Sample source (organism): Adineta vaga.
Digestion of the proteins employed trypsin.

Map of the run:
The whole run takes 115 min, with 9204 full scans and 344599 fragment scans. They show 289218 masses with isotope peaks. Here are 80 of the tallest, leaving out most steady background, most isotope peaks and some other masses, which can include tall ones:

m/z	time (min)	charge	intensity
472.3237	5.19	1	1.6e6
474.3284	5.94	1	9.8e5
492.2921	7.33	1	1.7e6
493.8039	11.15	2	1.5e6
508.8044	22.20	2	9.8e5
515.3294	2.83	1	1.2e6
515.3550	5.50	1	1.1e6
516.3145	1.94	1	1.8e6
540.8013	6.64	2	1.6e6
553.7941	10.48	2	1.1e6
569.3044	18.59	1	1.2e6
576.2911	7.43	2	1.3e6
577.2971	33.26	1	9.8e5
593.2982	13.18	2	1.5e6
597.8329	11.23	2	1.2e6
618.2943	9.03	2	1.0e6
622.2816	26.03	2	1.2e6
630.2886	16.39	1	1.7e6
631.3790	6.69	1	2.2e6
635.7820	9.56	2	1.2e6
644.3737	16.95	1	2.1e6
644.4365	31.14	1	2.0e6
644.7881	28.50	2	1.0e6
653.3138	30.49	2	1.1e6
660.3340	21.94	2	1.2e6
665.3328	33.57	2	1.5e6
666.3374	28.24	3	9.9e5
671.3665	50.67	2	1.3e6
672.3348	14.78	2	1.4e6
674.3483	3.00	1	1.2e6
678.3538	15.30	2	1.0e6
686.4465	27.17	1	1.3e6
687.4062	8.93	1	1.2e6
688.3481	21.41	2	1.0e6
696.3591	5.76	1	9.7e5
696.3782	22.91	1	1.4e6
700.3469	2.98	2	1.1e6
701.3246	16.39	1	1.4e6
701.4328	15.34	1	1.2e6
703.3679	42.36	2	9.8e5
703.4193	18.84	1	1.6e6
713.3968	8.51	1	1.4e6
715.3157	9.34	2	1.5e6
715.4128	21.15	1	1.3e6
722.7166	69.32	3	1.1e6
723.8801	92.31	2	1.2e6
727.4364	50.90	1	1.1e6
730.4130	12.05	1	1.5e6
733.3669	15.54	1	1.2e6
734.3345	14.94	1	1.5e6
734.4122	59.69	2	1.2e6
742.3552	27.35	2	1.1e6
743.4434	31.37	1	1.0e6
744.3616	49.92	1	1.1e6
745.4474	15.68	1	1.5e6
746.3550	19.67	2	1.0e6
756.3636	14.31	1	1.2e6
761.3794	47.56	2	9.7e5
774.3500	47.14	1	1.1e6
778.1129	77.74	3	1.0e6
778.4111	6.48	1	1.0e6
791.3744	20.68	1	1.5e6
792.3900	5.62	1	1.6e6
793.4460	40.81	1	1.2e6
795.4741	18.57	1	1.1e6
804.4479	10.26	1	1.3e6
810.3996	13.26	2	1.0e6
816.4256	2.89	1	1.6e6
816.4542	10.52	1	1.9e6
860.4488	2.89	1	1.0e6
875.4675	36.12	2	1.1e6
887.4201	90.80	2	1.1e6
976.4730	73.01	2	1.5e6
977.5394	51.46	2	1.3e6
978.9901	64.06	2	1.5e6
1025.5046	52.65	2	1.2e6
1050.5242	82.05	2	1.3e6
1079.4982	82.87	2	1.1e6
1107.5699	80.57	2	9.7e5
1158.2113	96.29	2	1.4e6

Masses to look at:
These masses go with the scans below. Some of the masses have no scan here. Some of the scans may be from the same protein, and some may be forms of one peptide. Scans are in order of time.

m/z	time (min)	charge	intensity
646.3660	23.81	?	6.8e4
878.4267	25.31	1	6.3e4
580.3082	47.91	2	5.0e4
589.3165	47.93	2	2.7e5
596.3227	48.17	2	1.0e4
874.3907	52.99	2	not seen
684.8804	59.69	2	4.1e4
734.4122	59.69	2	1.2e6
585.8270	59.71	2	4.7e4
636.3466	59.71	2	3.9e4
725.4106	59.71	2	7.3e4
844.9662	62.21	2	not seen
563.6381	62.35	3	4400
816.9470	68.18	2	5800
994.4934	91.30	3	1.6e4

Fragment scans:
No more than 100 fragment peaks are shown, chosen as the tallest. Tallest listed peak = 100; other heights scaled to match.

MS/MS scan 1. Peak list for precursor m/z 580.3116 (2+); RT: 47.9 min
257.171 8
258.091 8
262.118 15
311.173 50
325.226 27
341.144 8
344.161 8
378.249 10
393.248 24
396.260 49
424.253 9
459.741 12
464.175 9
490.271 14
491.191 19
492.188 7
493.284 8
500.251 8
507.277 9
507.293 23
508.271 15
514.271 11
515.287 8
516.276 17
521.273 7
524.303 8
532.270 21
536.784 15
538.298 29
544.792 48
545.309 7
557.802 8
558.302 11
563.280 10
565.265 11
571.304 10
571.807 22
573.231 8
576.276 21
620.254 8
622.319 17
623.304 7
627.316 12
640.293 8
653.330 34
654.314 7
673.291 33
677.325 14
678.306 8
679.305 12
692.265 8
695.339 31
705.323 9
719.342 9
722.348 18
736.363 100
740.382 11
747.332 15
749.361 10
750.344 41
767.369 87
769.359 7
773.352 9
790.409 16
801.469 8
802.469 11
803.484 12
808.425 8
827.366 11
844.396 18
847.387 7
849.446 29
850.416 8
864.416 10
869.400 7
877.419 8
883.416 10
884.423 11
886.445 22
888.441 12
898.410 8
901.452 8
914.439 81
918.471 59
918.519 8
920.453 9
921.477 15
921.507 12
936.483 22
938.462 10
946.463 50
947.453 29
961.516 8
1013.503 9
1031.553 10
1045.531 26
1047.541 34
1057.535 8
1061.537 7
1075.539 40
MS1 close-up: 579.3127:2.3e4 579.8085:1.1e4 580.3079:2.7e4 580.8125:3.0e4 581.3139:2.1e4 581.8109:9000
Ions assigned: 393.25 y3 +FVK; 507.29 y4 +N; 622.32 y5 +D; 736.36 y6 +N; 849.45 y7 +L; 918.47 y8 +S(-h2o); 459.74 y8(2+); 1031.55 y9 +I; 516.28 y9(2+); 544.79 y10(2+) +G; 311.17 b4; 424.25 b5 +L; 538.30 b6 +N; 653.33 b7 +D; 767.37 b8 +N; 914.44 b9 +F; 1013.50 b10 +V; 490.27 y4-17; 719.34 y6-17; 901.45 y8-17; 507.28 y9-18(2+); 521.27 b6-17; 749.36 b8-18; 750.34 b8-17; 396.26 a5; 886.45 a9; 571.30 precursor-18(2+); 262.12 int NF; 491.19 int NDNF
ID: AGIS(-h2o)LNDNFVK [low]; or AGLS(-h2o)LNDNFVK [low]
The sequence fits with Ile and with Leu.
From: Glyceraldehyde-3-phosphate dehydrogenase (EDS130_LOCUS20354, A0A814G483, Adineta ricciae)

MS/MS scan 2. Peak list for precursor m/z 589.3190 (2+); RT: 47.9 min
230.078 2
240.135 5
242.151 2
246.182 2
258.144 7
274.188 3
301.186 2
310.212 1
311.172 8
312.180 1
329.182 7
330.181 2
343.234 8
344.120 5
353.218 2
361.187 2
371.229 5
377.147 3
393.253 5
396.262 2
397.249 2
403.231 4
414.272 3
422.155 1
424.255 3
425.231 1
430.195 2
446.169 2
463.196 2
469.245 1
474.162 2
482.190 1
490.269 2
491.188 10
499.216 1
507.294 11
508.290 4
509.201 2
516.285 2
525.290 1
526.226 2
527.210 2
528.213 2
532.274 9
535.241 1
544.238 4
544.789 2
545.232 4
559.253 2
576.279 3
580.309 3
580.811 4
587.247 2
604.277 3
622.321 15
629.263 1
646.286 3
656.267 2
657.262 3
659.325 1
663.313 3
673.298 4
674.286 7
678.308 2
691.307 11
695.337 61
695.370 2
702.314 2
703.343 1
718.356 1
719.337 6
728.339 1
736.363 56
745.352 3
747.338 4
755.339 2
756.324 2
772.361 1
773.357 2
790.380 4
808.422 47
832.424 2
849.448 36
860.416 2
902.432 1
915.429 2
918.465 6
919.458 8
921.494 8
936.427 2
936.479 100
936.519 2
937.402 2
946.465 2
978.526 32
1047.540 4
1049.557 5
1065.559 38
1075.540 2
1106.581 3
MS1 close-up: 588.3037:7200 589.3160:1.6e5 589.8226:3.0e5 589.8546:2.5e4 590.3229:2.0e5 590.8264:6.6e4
Ions assigned: 246.18 y2 +VK; 393.25 y3 +F; 507.29 y4 +N; 622.32 y5 +D; 736.36 y6 +N; 849.45 y7 +L; 425.23 y7(2+); 936.48 y8 +S; 1049.56 y9 +I; 525.29 y9(2+); 1106.58 y10 +G; 242.15 b3 +AGI; 329.18 b4 +S; 490.27 y4-17; 718.36 y6-18; 719.34 y6-17; 832.42 y7-17; 918.47 y8-18; 919.46 y8-17; 516.29 y9-18(2+); 544.79 y10-18(2+); 311.17 b4-18; 424.26 b5-18; 915.43 b9-17; 301.19 a4; 580.31 precursor-18(2+); 230.08 int ND; 240.14 int GIS-18; 258.14 int GIS; 344.12 int NDN; 361.19 int NFV; 371.23 int GISL; 377.15 int DNF; 430.20 int SLND; 491.19 int NDNF
ID: AGISLNDNFVK [medium]; or AGLSLNDNFVK [very low]
The sequence fits with Ile and with Leu.
From: Glyceraldehyde-3-phosphate dehydrogenase (EDS130_LOCUS20354, A0A814G483, Adineta ricciae)

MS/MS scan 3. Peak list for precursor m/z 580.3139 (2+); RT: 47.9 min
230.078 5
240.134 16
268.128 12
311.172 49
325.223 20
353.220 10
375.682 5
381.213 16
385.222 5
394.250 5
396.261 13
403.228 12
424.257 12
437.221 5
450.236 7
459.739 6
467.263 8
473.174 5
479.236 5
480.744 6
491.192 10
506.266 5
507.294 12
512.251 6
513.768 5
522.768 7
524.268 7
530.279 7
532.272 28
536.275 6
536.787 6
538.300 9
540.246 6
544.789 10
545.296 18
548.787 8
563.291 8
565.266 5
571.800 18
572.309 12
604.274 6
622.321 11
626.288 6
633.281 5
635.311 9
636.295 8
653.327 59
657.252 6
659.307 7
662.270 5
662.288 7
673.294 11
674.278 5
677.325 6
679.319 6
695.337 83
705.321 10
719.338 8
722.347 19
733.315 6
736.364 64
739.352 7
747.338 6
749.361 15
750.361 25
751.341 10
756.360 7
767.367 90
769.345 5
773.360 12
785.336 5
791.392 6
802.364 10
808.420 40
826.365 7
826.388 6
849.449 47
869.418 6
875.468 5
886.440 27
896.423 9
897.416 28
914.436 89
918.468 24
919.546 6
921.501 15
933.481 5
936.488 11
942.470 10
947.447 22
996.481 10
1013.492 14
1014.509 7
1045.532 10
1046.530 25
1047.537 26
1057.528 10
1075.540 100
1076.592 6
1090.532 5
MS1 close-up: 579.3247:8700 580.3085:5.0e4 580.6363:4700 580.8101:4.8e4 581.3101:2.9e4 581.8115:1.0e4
Ions assigned: 507.29 y4; 622.32 y5 +D; 736.36 y6 +N; 849.45 y7 +L; 918.47 y8 +S(-h2o); 459.74 y8(2+); 544.79 y10(2+) +GI; 311.17 b4; 424.26 b5 +L; 538.30 b6 +N; 653.33 b7 +D; 767.37 b8 +N; 914.44 b9 +F; 719.34 y6-17; 536.28 y10-17(2+); 635.31 b7-18; 636.30 b7-17; 749.36 b8-18; 896.42 b9-18; 897.42 b9-17; 996.48 b10-17; 396.26 a5; 886.44 a9; 571.80 precursor-17(2+); 230.08 int ND; 240.13 int GIS(-h2o); 353.22 int GIS(-h2o)L; 491.19 int NDNF
ID: AGIS(-h2o)LNDNFVK [low]; or AGLS(-h2o)LNDNFVK [low]
The sequence fits with Ile and with Leu.
From: Glyceraldehyde-3-phosphate dehydrogenase (EDS130_LOCUS20354, A0A814G483, Adineta ricciae)

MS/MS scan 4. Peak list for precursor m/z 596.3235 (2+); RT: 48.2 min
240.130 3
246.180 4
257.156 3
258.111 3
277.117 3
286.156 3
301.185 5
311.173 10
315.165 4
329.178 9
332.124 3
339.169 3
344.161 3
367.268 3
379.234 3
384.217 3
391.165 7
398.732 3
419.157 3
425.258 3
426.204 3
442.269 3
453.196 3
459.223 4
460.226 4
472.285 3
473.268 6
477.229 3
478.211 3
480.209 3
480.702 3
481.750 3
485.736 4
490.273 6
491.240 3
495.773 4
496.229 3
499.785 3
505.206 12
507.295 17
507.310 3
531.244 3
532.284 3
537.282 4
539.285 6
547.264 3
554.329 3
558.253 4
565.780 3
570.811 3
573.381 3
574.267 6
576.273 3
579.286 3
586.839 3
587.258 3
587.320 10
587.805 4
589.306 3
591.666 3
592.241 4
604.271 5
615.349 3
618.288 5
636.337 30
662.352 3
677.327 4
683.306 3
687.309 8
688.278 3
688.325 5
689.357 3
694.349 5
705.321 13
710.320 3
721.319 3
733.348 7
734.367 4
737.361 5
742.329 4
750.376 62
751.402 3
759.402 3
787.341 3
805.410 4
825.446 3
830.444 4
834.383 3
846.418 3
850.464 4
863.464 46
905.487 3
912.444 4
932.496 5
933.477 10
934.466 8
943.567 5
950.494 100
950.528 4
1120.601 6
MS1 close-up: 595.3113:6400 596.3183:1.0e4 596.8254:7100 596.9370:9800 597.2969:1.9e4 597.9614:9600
Ions assigned: none made
ID: unknown

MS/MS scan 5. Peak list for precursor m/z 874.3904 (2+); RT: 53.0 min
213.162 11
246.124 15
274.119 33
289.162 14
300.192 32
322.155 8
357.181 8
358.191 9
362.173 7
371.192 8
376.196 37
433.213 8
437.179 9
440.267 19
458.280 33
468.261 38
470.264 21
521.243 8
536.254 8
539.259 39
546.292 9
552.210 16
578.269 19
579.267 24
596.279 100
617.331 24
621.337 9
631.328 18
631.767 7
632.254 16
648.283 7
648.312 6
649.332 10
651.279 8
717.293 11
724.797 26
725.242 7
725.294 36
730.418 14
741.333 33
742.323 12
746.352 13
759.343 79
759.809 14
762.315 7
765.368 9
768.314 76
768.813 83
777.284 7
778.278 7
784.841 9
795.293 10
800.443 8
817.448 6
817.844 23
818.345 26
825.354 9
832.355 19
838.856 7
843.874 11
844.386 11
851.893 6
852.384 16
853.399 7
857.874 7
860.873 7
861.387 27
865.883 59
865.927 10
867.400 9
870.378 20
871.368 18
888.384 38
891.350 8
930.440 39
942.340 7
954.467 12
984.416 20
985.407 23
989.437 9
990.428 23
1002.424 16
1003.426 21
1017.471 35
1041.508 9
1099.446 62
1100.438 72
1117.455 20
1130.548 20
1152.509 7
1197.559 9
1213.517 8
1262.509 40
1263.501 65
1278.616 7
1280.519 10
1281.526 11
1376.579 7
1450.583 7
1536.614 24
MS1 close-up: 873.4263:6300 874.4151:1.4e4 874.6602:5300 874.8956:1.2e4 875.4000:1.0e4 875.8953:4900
Ions assigned: 289.16 y2 +NR; 376.20 y3 +S; 539.26 y4 +Y; 596.28 y5 +G; 759.34 y6 +Y; 888.38 y7 +E; 1002.42 y8 +N; 1099.45 y9 +D(-h2o); 1262.51 y10 +Y; 631.77 y10(2+); 724.80 y11(2+) +W; 768.31 y12(2+) +S; 817.84 y13(2+) +V; 213.16 b2 +LV; 300.19 b3 +S; 649.33 b5 +WY; 746.35 b6 +D(-h2o); 989.44 b8 +NE; 1152.51 b9 +Y; 521.24 y4-18; 578.27 y5-18; 741.33 y6-18; 742.32 y6-17; 870.38 y7-18; 871.37 y7-17; 984.42 y8-18; 985.41 y8-17; 759.81 y12-17(2+); 468.26 b4-18; 631.33 b5-18; 621.34 a5; 865.88 precursor-17(2+); 246.12 int SW-28; 274.12 int SW; 536.25 int VSWY; 725.29 y11(2+) iso1; 768.81 y12(2+) iso1; 818.35 y13(2+) iso1
ID: LVSWYD(-h2o)NEYGYSNR [fairly high]
From: Glyceraldehyde-3-phosphate dehydrogenase (EDS130_LOCUS20354, A0A814G483, Adineta ricciae)

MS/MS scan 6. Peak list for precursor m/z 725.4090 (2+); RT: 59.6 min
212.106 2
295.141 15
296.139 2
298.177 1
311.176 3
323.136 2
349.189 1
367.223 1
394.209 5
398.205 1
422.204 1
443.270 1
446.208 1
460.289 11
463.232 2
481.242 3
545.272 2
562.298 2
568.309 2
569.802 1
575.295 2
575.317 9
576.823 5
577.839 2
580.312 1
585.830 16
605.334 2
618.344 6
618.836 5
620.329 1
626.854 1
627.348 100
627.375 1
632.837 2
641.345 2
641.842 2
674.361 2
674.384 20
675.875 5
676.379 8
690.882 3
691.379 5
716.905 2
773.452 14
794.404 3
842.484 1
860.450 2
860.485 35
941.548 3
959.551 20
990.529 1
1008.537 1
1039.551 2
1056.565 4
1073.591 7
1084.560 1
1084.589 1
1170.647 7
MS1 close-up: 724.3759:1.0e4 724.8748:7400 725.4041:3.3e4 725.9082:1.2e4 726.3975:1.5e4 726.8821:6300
Ions assigned: none made
ID: unidentified

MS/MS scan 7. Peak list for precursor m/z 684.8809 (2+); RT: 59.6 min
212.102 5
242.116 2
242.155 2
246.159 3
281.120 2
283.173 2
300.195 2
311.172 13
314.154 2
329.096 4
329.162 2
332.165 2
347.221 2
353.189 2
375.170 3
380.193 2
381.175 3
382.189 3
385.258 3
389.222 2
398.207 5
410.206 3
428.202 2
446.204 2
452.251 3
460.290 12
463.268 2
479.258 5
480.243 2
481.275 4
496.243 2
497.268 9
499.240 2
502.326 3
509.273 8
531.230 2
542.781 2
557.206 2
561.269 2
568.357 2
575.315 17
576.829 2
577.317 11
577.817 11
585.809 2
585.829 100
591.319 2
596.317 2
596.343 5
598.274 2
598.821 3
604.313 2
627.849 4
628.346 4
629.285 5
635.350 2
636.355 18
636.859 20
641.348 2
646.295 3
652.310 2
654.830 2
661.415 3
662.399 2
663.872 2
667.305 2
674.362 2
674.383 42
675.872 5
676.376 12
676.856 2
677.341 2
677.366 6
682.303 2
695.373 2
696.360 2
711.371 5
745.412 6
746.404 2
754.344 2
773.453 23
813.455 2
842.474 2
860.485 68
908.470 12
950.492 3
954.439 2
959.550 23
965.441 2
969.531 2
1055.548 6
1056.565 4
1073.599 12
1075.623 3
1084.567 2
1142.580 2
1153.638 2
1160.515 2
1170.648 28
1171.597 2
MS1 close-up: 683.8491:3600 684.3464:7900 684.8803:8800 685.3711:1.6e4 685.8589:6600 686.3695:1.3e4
Ions assigned: 246.16 y2 +AR; 460.29 y4 +LT; 575.32 y5 +D; 674.38 y6 +V; 773.45 y7 +V; 860.49 y8 +S; 959.55 y9 +V; 1073.60 y10 +N; 1170.65 y11 +P; 585.83 y11(2+); 636.36 y12(2+) +T; 410.21 b4; 509.27 b5 +V; 695.37 b7 +SV; 842.47 y8-18; 1056.57 y10-17; 576.83 y11-18(2+); 577.32 y11-17(2+); 677.37 b7-18; 481.28 a5; 675.87 precursor-18(2+); 212.10 int PN; 311.17 int PNV; 398.21 int PNVS; 596.34 int PNVSVV; 577.82 y11-17(2+) iso1; 636.86 y12(2+) iso1
ID: PTPNVSVVDLTAR [high]
From: Glyceraldehyde-3-phosphate dehydrogenase (EDS130_LOCUS20354, A0A814G483, Adineta ricciae)

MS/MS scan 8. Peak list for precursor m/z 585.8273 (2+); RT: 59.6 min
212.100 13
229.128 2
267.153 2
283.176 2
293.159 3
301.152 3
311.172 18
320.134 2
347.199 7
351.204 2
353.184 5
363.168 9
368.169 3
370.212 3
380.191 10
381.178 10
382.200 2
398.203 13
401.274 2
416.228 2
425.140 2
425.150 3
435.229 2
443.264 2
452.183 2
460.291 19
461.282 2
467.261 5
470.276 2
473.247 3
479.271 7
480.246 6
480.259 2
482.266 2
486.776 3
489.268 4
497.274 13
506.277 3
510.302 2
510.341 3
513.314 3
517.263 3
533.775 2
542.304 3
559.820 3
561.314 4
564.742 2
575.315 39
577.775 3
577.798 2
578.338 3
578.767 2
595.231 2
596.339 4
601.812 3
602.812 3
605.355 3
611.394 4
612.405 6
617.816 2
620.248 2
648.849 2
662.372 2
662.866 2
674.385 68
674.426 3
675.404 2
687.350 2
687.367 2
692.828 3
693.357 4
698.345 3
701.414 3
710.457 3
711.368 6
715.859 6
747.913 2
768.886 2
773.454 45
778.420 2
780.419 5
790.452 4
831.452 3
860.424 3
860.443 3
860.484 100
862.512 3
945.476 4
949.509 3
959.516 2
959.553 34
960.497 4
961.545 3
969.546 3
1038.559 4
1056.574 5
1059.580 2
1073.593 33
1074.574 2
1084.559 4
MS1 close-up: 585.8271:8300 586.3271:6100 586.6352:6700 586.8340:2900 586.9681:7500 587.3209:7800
Against scan 7, the neutral mass is about 198.11 Da lighter. The two peak together, so the shorter may have broken off the longer in the ion source. Shared peaks include scan 7's y4, y5, y6, y7, y8, y9 and y10. Moved by the same mass: that scan's b4 to 212.10 (b2 here), b5 to 311.17 (b3 here), b7 to 497.27 (b5 here).
Ions assigned: 347.20 y3 +TAR; 460.29 y4 +L; 575.32 y5 +D; 674.39 y6 +V; 773.45 y7 +V; 860.48 y8 +S; 959.55 y9 +V; 1073.59 y10 +N; 212.10 b2 +PN; 311.17 b3 +V; 398.20 b4 +S; 497.27 b5 +V; 596.34 b6 +V; 711.37 b7 +D; 229.13 y2-17; 443.26 y4-17; 1056.57 y10-17; 293.16 b3-18; 380.19 b4-18; 381.18 b4-17; 480.25 b5-17; 578.34 b6-18; 693.36 b7-18; 283.18 a3; 370.21 a4; 301.15 int NVS
ID: PNVSVVDLTAR [high]
From: Glyceraldehyde-3-phosphate dehydrogenase (EDS130_LOCUS20354, A0A814G483, Adineta ricciae)

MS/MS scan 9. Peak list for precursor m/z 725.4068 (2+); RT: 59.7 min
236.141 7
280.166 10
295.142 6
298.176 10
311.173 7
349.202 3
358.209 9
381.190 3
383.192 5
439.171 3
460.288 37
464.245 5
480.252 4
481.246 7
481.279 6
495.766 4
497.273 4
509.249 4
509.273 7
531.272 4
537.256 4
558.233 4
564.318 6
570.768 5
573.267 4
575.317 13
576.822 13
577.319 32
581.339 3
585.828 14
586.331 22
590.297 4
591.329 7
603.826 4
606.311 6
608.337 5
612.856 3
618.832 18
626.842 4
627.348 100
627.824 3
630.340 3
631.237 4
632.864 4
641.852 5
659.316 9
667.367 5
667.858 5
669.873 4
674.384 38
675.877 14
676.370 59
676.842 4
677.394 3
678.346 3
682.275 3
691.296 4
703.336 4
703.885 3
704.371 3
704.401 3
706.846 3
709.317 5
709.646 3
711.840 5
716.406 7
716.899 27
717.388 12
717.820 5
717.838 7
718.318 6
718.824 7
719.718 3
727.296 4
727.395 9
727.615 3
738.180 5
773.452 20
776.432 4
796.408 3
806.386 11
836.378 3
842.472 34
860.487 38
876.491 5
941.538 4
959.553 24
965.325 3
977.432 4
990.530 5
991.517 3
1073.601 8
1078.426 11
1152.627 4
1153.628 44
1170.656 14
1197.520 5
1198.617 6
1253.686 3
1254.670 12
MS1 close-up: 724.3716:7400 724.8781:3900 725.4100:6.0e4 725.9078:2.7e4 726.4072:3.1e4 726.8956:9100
Ions assigned: none made
ID: unassigned

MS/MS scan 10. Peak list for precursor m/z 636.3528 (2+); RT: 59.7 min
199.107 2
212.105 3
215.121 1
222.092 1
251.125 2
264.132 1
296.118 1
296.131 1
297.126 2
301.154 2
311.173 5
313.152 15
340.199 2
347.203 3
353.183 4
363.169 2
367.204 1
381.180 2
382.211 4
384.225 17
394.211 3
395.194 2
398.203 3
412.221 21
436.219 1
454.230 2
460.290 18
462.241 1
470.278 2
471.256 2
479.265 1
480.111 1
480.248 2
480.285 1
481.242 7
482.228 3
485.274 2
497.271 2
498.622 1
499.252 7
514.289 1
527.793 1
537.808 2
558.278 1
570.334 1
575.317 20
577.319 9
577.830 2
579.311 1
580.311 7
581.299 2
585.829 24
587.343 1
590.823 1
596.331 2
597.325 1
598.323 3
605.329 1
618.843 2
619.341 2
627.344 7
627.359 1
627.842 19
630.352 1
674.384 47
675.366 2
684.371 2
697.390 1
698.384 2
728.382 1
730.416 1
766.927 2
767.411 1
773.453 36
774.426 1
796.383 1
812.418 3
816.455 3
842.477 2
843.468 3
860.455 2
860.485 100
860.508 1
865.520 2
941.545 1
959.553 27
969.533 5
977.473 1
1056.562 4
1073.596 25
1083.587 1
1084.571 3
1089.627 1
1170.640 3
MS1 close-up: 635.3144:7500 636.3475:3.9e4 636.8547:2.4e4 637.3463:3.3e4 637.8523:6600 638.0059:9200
Against scan 7, this peptide measures about 97.06 Da lighter. The two peak together, so the shorter may have broken off the longer in the ion source. The peaks in common include that scan's y5, y6, y7, y8, y9, y10, y11 and y11(2+). Shifted by that mass: that scan's b4 to 313.15 (b3 here), b5 to 412.22 (b4 here), b7 to 598.32 (b6 here).
Ions assigned: 347.20 y3 +TAR; 460.29 y4 +L; 575.32 y5 +D; 674.38 y6 +V; 773.45 y7 +V; 860.49 y8 +S; 959.55 y9 +V; 480.29 y9(2+); 1073.60 y10 +N; 1170.64 y11 +P; 585.83 y11(2+); 199.11 b2 +TP; 313.15 b3 +N; 412.22 b4 +V; 499.25 b5 +S; 598.32 b6 +V; 697.39 b7 +V; 812.42 b8 +D; 842.48 y8-18; 941.55 y9-18; 1056.56 y10-17; 577.32 y11-17(2+); 394.21 b4-18; 395.19 b4-17; 481.24 b5-18; 482.23 b5-17; 580.31 b6-18; 581.30 b6-17; 384.23 a4; 471.26 a5; 627.34 precursor-18(2+); 627.84 precursor-17(2+); 212.11 int PN; 301.15 int NVS; 311.17 int PNV; 398.20 int PNVS; 497.27 int PNVSV
ID: TPNVSVVDLTAR [high]
From: Glyceraldehyde-3-phosphate dehydrogenase (EDS130_LOCUS20354, A0A814G483, Adineta ricciae)

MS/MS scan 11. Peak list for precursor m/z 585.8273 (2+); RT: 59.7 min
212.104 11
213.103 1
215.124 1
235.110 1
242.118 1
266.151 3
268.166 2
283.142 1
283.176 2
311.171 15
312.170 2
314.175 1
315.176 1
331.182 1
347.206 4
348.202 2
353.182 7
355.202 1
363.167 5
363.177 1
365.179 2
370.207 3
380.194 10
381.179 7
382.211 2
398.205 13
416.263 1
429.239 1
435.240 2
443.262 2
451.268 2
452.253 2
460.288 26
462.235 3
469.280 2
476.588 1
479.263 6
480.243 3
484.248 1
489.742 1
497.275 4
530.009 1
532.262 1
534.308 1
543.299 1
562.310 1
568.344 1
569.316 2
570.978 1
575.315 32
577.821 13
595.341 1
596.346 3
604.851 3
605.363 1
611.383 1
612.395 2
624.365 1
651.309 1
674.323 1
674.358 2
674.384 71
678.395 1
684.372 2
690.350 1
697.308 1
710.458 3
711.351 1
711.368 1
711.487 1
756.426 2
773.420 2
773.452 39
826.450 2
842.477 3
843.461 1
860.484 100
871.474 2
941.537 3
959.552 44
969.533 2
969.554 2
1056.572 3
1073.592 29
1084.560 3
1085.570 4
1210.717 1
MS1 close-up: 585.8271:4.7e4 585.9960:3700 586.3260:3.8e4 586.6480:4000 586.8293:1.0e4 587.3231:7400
The same precursor as scan 8 and at about the same time. Shared peaks include that scan's y3, y4, y5, y6, y7, y8, y9 and y10.
Ions assigned: 347.21 y3 +TAR; 460.29 y4 +L; 575.32 y5 +D; 674.38 y6 +V; 773.45 y7 +V; 860.48 y8 +S; 959.55 y9 +V; 1073.59 y10 +N; 212.10 b2 +PN; 311.17 b3 +V; 398.21 b4 +S; 497.28 b5 +V; 596.35 b6 +V; 711.37 b7 +D; 443.26 y4-17; 756.43 y7-17; 842.48 y8-18; 843.46 y8-17; 941.54 y9-18; 1056.57 y10-17; 380.19 b4-18; 381.18 b4-17; 479.26 b5-18; 480.24 b5-17; 283.18 a3; 370.21 a4; 469.28 a5; 568.34 a6
ID: PNVSVVDLTAR [high]
From: Glyceraldehyde-3-phosphate dehydrogenase (EDS130_LOCUS20354, A0A814G483, Adineta ricciae)

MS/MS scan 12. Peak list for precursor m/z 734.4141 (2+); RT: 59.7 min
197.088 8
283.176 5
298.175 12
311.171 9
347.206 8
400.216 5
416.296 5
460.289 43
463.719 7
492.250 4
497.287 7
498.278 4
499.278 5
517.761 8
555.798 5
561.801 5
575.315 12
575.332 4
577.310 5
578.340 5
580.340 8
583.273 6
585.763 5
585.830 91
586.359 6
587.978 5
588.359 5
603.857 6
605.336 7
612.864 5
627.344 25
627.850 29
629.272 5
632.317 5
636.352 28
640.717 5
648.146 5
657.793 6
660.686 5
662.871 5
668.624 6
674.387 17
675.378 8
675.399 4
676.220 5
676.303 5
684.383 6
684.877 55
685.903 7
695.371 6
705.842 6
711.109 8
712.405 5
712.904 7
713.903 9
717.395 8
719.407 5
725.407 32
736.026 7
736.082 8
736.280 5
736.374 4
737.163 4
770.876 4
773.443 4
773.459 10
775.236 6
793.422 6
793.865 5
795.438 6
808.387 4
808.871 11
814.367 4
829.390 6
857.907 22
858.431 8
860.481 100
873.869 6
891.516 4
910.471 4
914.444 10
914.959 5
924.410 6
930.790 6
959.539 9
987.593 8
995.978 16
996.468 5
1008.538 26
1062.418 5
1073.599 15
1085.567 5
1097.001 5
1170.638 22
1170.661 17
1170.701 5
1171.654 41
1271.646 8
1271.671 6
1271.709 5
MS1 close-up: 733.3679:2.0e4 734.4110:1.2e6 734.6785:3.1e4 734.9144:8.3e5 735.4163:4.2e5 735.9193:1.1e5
Against scan 7, this peptide measures about 99.07 Da heavier. The two peak together, so the shorter may have broken off the longer in the ion source. Shared peaks include scan 7's y6, y7, y8, y9, y10, y11, y11(2+) and y12(2+).
Ions assigned: 347.21 y3 +TAR; 460.29 y4 +L; 575.32 y5 +D; 674.39 y6 +V; 773.46 y7 +V; 860.48 y8 +S; 959.54 y9 +V; 1073.60 y10 +N; 1170.64 y11 +P; 585.83 y11(2+); 1271.71 y12 +T; 636.35 y12(2+); 684.88 y13(2+) +P; 298.18 b3 +VPT; 695.37 b7; 1008.54 b10 +VVD; 577.31 y11-17(2+); 627.34 y12-18(2+); 627.85 y12-17(2+); 492.25 b5-17; 725.41 precursor-18(2+); 311.17 int PNV; 400.22 int NVSV
ID: VPTPNVSVVDLTAR [high]
From: Glyceraldehyde-3-phosphate dehydrogenase (EDS130_LOCUS20354, A0A814G483, Adineta ricciae)

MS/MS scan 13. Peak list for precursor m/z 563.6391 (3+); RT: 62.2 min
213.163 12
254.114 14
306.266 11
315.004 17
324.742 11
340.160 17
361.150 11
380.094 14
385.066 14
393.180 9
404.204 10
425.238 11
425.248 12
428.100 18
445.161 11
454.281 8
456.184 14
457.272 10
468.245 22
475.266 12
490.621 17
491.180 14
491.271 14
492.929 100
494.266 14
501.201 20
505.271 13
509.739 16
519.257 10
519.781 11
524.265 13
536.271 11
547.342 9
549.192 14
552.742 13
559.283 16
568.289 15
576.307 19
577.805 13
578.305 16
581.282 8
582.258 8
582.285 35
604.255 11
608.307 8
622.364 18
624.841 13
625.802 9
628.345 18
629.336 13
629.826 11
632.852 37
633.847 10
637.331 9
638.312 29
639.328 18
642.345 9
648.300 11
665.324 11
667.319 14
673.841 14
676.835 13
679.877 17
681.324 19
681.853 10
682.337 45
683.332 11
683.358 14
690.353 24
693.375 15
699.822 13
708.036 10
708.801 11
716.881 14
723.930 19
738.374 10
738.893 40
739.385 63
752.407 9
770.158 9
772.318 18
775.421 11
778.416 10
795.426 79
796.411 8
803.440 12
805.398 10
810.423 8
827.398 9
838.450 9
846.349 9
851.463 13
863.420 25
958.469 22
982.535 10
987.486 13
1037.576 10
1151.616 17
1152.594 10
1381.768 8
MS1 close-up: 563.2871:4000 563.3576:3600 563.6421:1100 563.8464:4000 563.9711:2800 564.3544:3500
Ions assigned: 524.27 y4; 581.28 y5 +G; 682.34 y6 +T; 795.43 y7 +L; 1037.58 y9 +GK(cam); 1151.62 y10 +N; 576.31 y10(2+); 632.85 y11(2+) +L; 690.35 y12(2+) +D; 738.89 y13(2+) +P; 492.93 y13(3+); 213.16 b2 +VI; 425.24 b4 +PD; 665.32 y6-17; 681.85 y12-17(2+)
ID: VIPDLNGK(cam)LTGMAFR [low]
From: Glyceraldehyde-3-phosphate dehydrogenase (EDS130_LOCUS20354, A0A814G483, Adineta ricciae), if the peptide is right

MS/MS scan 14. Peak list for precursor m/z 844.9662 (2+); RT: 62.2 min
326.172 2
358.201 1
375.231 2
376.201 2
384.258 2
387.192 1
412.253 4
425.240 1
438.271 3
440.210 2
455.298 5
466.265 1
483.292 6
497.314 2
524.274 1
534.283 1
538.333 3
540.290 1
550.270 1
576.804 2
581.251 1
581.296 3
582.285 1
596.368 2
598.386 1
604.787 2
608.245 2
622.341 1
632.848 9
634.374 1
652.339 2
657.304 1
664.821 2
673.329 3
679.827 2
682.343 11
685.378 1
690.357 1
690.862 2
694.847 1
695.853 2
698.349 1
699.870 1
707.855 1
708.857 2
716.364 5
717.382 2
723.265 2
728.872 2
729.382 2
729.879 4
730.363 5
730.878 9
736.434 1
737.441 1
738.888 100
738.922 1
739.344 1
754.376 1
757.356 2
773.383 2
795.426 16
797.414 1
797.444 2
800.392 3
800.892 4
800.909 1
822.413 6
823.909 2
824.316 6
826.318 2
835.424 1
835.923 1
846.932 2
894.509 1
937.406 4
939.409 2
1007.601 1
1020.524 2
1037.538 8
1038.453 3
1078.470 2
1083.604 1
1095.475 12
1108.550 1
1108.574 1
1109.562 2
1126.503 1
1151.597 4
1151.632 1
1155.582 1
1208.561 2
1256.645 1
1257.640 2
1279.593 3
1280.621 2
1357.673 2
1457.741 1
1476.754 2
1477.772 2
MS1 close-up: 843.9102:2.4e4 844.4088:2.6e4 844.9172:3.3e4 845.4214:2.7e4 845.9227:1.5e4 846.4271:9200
Ions assigned: 524.27 y4; 581.30 y5 +G; 682.34 y6 +T; 795.43 y7 +L; 1037.54 y9 +GK(cam); 1151.60 y10 +N; 632.85 y11(2+) +L; 690.36 y12(2+) +D; 1476.75 y13 +P; 738.89 y13(2+); 425.24 b4; 538.33 b5 +L; 894.51 b8 +NGK(cam); 1007.60 b9 +L; 376.20 y3-17; 1020.52 y9-17; 729.88 y13-18(2+); 730.36 y13-17(2+); 326.17 int IPD; 690.86 y12(2+) iso1
ID: VIPDLNGK(cam)LTGMAFR [medium]
From: Glyceraldehyde-3-phosphate dehydrogenase (EDS130_LOCUS20354, A0A814G483, Adineta ricciae), if the peptide is right

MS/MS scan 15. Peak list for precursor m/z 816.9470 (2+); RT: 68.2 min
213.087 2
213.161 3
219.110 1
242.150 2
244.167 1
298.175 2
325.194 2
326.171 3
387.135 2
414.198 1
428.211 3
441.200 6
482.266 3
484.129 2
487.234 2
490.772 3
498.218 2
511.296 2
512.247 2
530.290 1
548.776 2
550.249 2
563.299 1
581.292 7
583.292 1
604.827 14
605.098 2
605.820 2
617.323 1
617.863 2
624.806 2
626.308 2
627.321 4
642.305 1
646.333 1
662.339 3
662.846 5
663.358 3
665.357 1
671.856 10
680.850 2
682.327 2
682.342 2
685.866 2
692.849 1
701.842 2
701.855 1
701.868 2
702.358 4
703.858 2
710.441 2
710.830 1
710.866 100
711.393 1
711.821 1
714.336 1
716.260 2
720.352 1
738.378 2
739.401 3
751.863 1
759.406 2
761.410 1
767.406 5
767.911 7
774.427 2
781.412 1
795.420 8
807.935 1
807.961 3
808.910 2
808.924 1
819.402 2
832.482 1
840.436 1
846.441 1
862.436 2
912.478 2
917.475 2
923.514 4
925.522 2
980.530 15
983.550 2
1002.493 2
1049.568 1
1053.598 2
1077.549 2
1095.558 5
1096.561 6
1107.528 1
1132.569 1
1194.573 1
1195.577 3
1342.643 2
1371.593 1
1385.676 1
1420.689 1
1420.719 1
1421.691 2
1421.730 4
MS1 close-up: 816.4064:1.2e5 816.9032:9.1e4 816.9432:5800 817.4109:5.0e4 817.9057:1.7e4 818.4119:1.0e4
Ions assigned: 581.29 y5; 682.33 y6 +T; 795.42 y7 +L; 923.51 y8 +K; 980.53 y9 +G; 490.77 y9(2+); 1095.56 y10 +N(deam); 604.83 y11(2+) +L; 662.34 y12(2+) +D; 1420.72 y13 +P; 710.87 y13(2+); 767.41 y14(2+) +I; 213.16 b2 +VI; 482.27 y9-17(2+); 1077.55 y10-18; 701.86 y13-18(2+); 702.36 y13-17(2+); 807.94 precursor-18(2+); 213.09 int PD; 326.17 int IPD; 441.20 int PDLN(deam); 498.22 int PDLN(deam)G; 662.85 y12(2+) iso1; 767.91 y14(2+) iso1; 1096.56 y10 iso1
ID: VIPDLN(deam)GKLTGMAFR [high]
From: Glyceraldehyde-3-phosphate dehydrogenase (EDS130_LOCUS20354, A0A814G483, Adineta ricciae)

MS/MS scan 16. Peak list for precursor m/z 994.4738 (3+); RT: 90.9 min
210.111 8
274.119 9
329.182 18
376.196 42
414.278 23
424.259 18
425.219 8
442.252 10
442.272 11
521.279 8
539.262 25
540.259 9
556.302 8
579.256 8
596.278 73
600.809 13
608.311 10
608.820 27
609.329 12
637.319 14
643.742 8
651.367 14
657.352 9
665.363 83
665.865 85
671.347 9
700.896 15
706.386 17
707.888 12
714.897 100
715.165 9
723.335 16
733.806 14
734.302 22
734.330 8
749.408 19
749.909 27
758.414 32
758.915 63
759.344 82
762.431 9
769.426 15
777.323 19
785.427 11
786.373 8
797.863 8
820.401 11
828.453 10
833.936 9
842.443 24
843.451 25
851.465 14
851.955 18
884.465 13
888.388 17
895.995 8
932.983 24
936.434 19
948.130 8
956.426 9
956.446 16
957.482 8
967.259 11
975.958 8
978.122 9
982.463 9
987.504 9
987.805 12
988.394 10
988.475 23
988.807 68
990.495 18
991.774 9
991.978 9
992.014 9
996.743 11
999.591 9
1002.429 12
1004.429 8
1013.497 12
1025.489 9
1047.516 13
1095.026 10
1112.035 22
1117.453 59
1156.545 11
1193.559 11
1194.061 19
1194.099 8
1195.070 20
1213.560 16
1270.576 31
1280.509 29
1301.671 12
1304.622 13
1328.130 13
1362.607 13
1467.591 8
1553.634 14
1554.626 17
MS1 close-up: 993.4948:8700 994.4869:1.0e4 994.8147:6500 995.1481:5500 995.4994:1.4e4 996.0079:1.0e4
Compared with scan 5, this peptide measures about 1233.63 Da heavier. The peaks in common include scan 5's y3, y4, y5, y6, y7 and y8.
Ions assigned: 376.20 y3 +SNR; 539.26 y4 +Y; 596.28 y5 +G; 759.34 y6 +Y; 888.39 y7 +E; 1002.43 y8 +N; 1117.45 y9 +D; 1280.51 y10 +Y; 733.81 y11(2+) +W; 1553.63 y12 +S; 777.32 y12(2+); 975.96 y15(2+) +K(cam)LV; 1025.49 y16(2+) +V; 1213.56 y19(2+) +DNF; 1270.58 y20(2+) +N; 329.18 b4; 442.27 b5 +L; 556.30 b6 +N; 671.35 b7 +D; 608.82 b11(2+); 665.36 b12(2+) +L; 714.90 b13(2+) +V; 758.41 b14(2+) +S; 851.47 b15(2+) +W; 932.98 b16(2+) +Y; 990.50 b17(2+) +D; 1047.52 b18(2+) +N; 1112.04 b19(2+) +E; 1193.56 b20(2+) +Y; 579.26 y5-17; 424.26 b5-18; 1013.50 b10-18; 706.39 b13-17(2+); 749.41 b14-18(2+); 749.91 b14-17(2+); 842.44 b15-18(2+); 988.48 precursor-18(3+); 988.81 precursor-17(3+); 274.12 int SW; 665.87 b12(2+) iso1; 734.30 y11(2+) iso1; 1194.06 b20(2+) iso1; 1554.63 y12 iso1
ID: AGISLNDNFVK(cam)LVSWYDNEYGYSNR [fairly high]
From: Glyceraldehyde-3-phosphate dehydrogenase (EDS130_LOCUS20354, A0A814G483, Adineta ricciae)

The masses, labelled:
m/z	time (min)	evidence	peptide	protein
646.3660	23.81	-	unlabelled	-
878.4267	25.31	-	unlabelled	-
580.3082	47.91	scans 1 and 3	AGIS(-h2o)LNDNFVK (I or L uncertain)	Glyceraldehyde-3-phosphate dehydrogenase (A0A814G483)
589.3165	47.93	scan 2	AGISLNDNFVK (I or L uncertain)	Glyceraldehyde-3-phosphate dehydrogenase (A0A814G483)
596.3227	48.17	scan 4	unlabelled	-
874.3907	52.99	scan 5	LVSWYD(-h2o)NEYGYSNR	Glyceraldehyde-3-phosphate dehydrogenase (A0A814G483)
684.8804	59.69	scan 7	PTPNVSVVDLTAR	Glyceraldehyde-3-phosphate dehydrogenase (A0A814G483)
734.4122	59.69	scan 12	VPTPNVSVVDLTAR	Glyceraldehyde-3-phosphate dehydrogenase (A0A814G483)
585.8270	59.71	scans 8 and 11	PNVSVVDLTAR	Glyceraldehyde-3-phosphate dehydrogenase (A0A814G483)
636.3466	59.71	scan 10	TPNVSVVDLTAR	Glyceraldehyde-3-phosphate dehydrogenase (A0A814G483)
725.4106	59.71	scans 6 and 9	unlabelled	-
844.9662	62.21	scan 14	VIPDLNGK(cam)LTGMAFR (uncertain)	Glyceraldehyde-3-phosphate dehydrogenase (A0A814G483), if the peptide is right
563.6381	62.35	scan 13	VIPDLNGK(cam)LTGMAFR (only a guess)	Glyceraldehyde-3-phosphate dehydrogenase (A0A814G483), if the peptide is right
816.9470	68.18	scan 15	VIPDLN(deam)GKLTGMAFR	Glyceraldehyde-3-phosphate dehydrogenase (A0A814G483)
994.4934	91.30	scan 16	AGISLNDNFVK(cam)LVSWYDNEYGYSNR	Glyceraldehyde-3-phosphate dehydrogenase (A0A814G483)

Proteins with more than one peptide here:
- Scans 1, 2, 3, 5, 7, 8, 10, 11, 12, 15 and 16: 8 peptides of Glyceraldehyde-3-phosphate dehydrogenase (EDS130_LOCUS20354, A0A814G483, Adineta ricciae). These scans cover residues 221-249 and 300-324 of its 339 residues. Scans 13 and 14 may belong here too.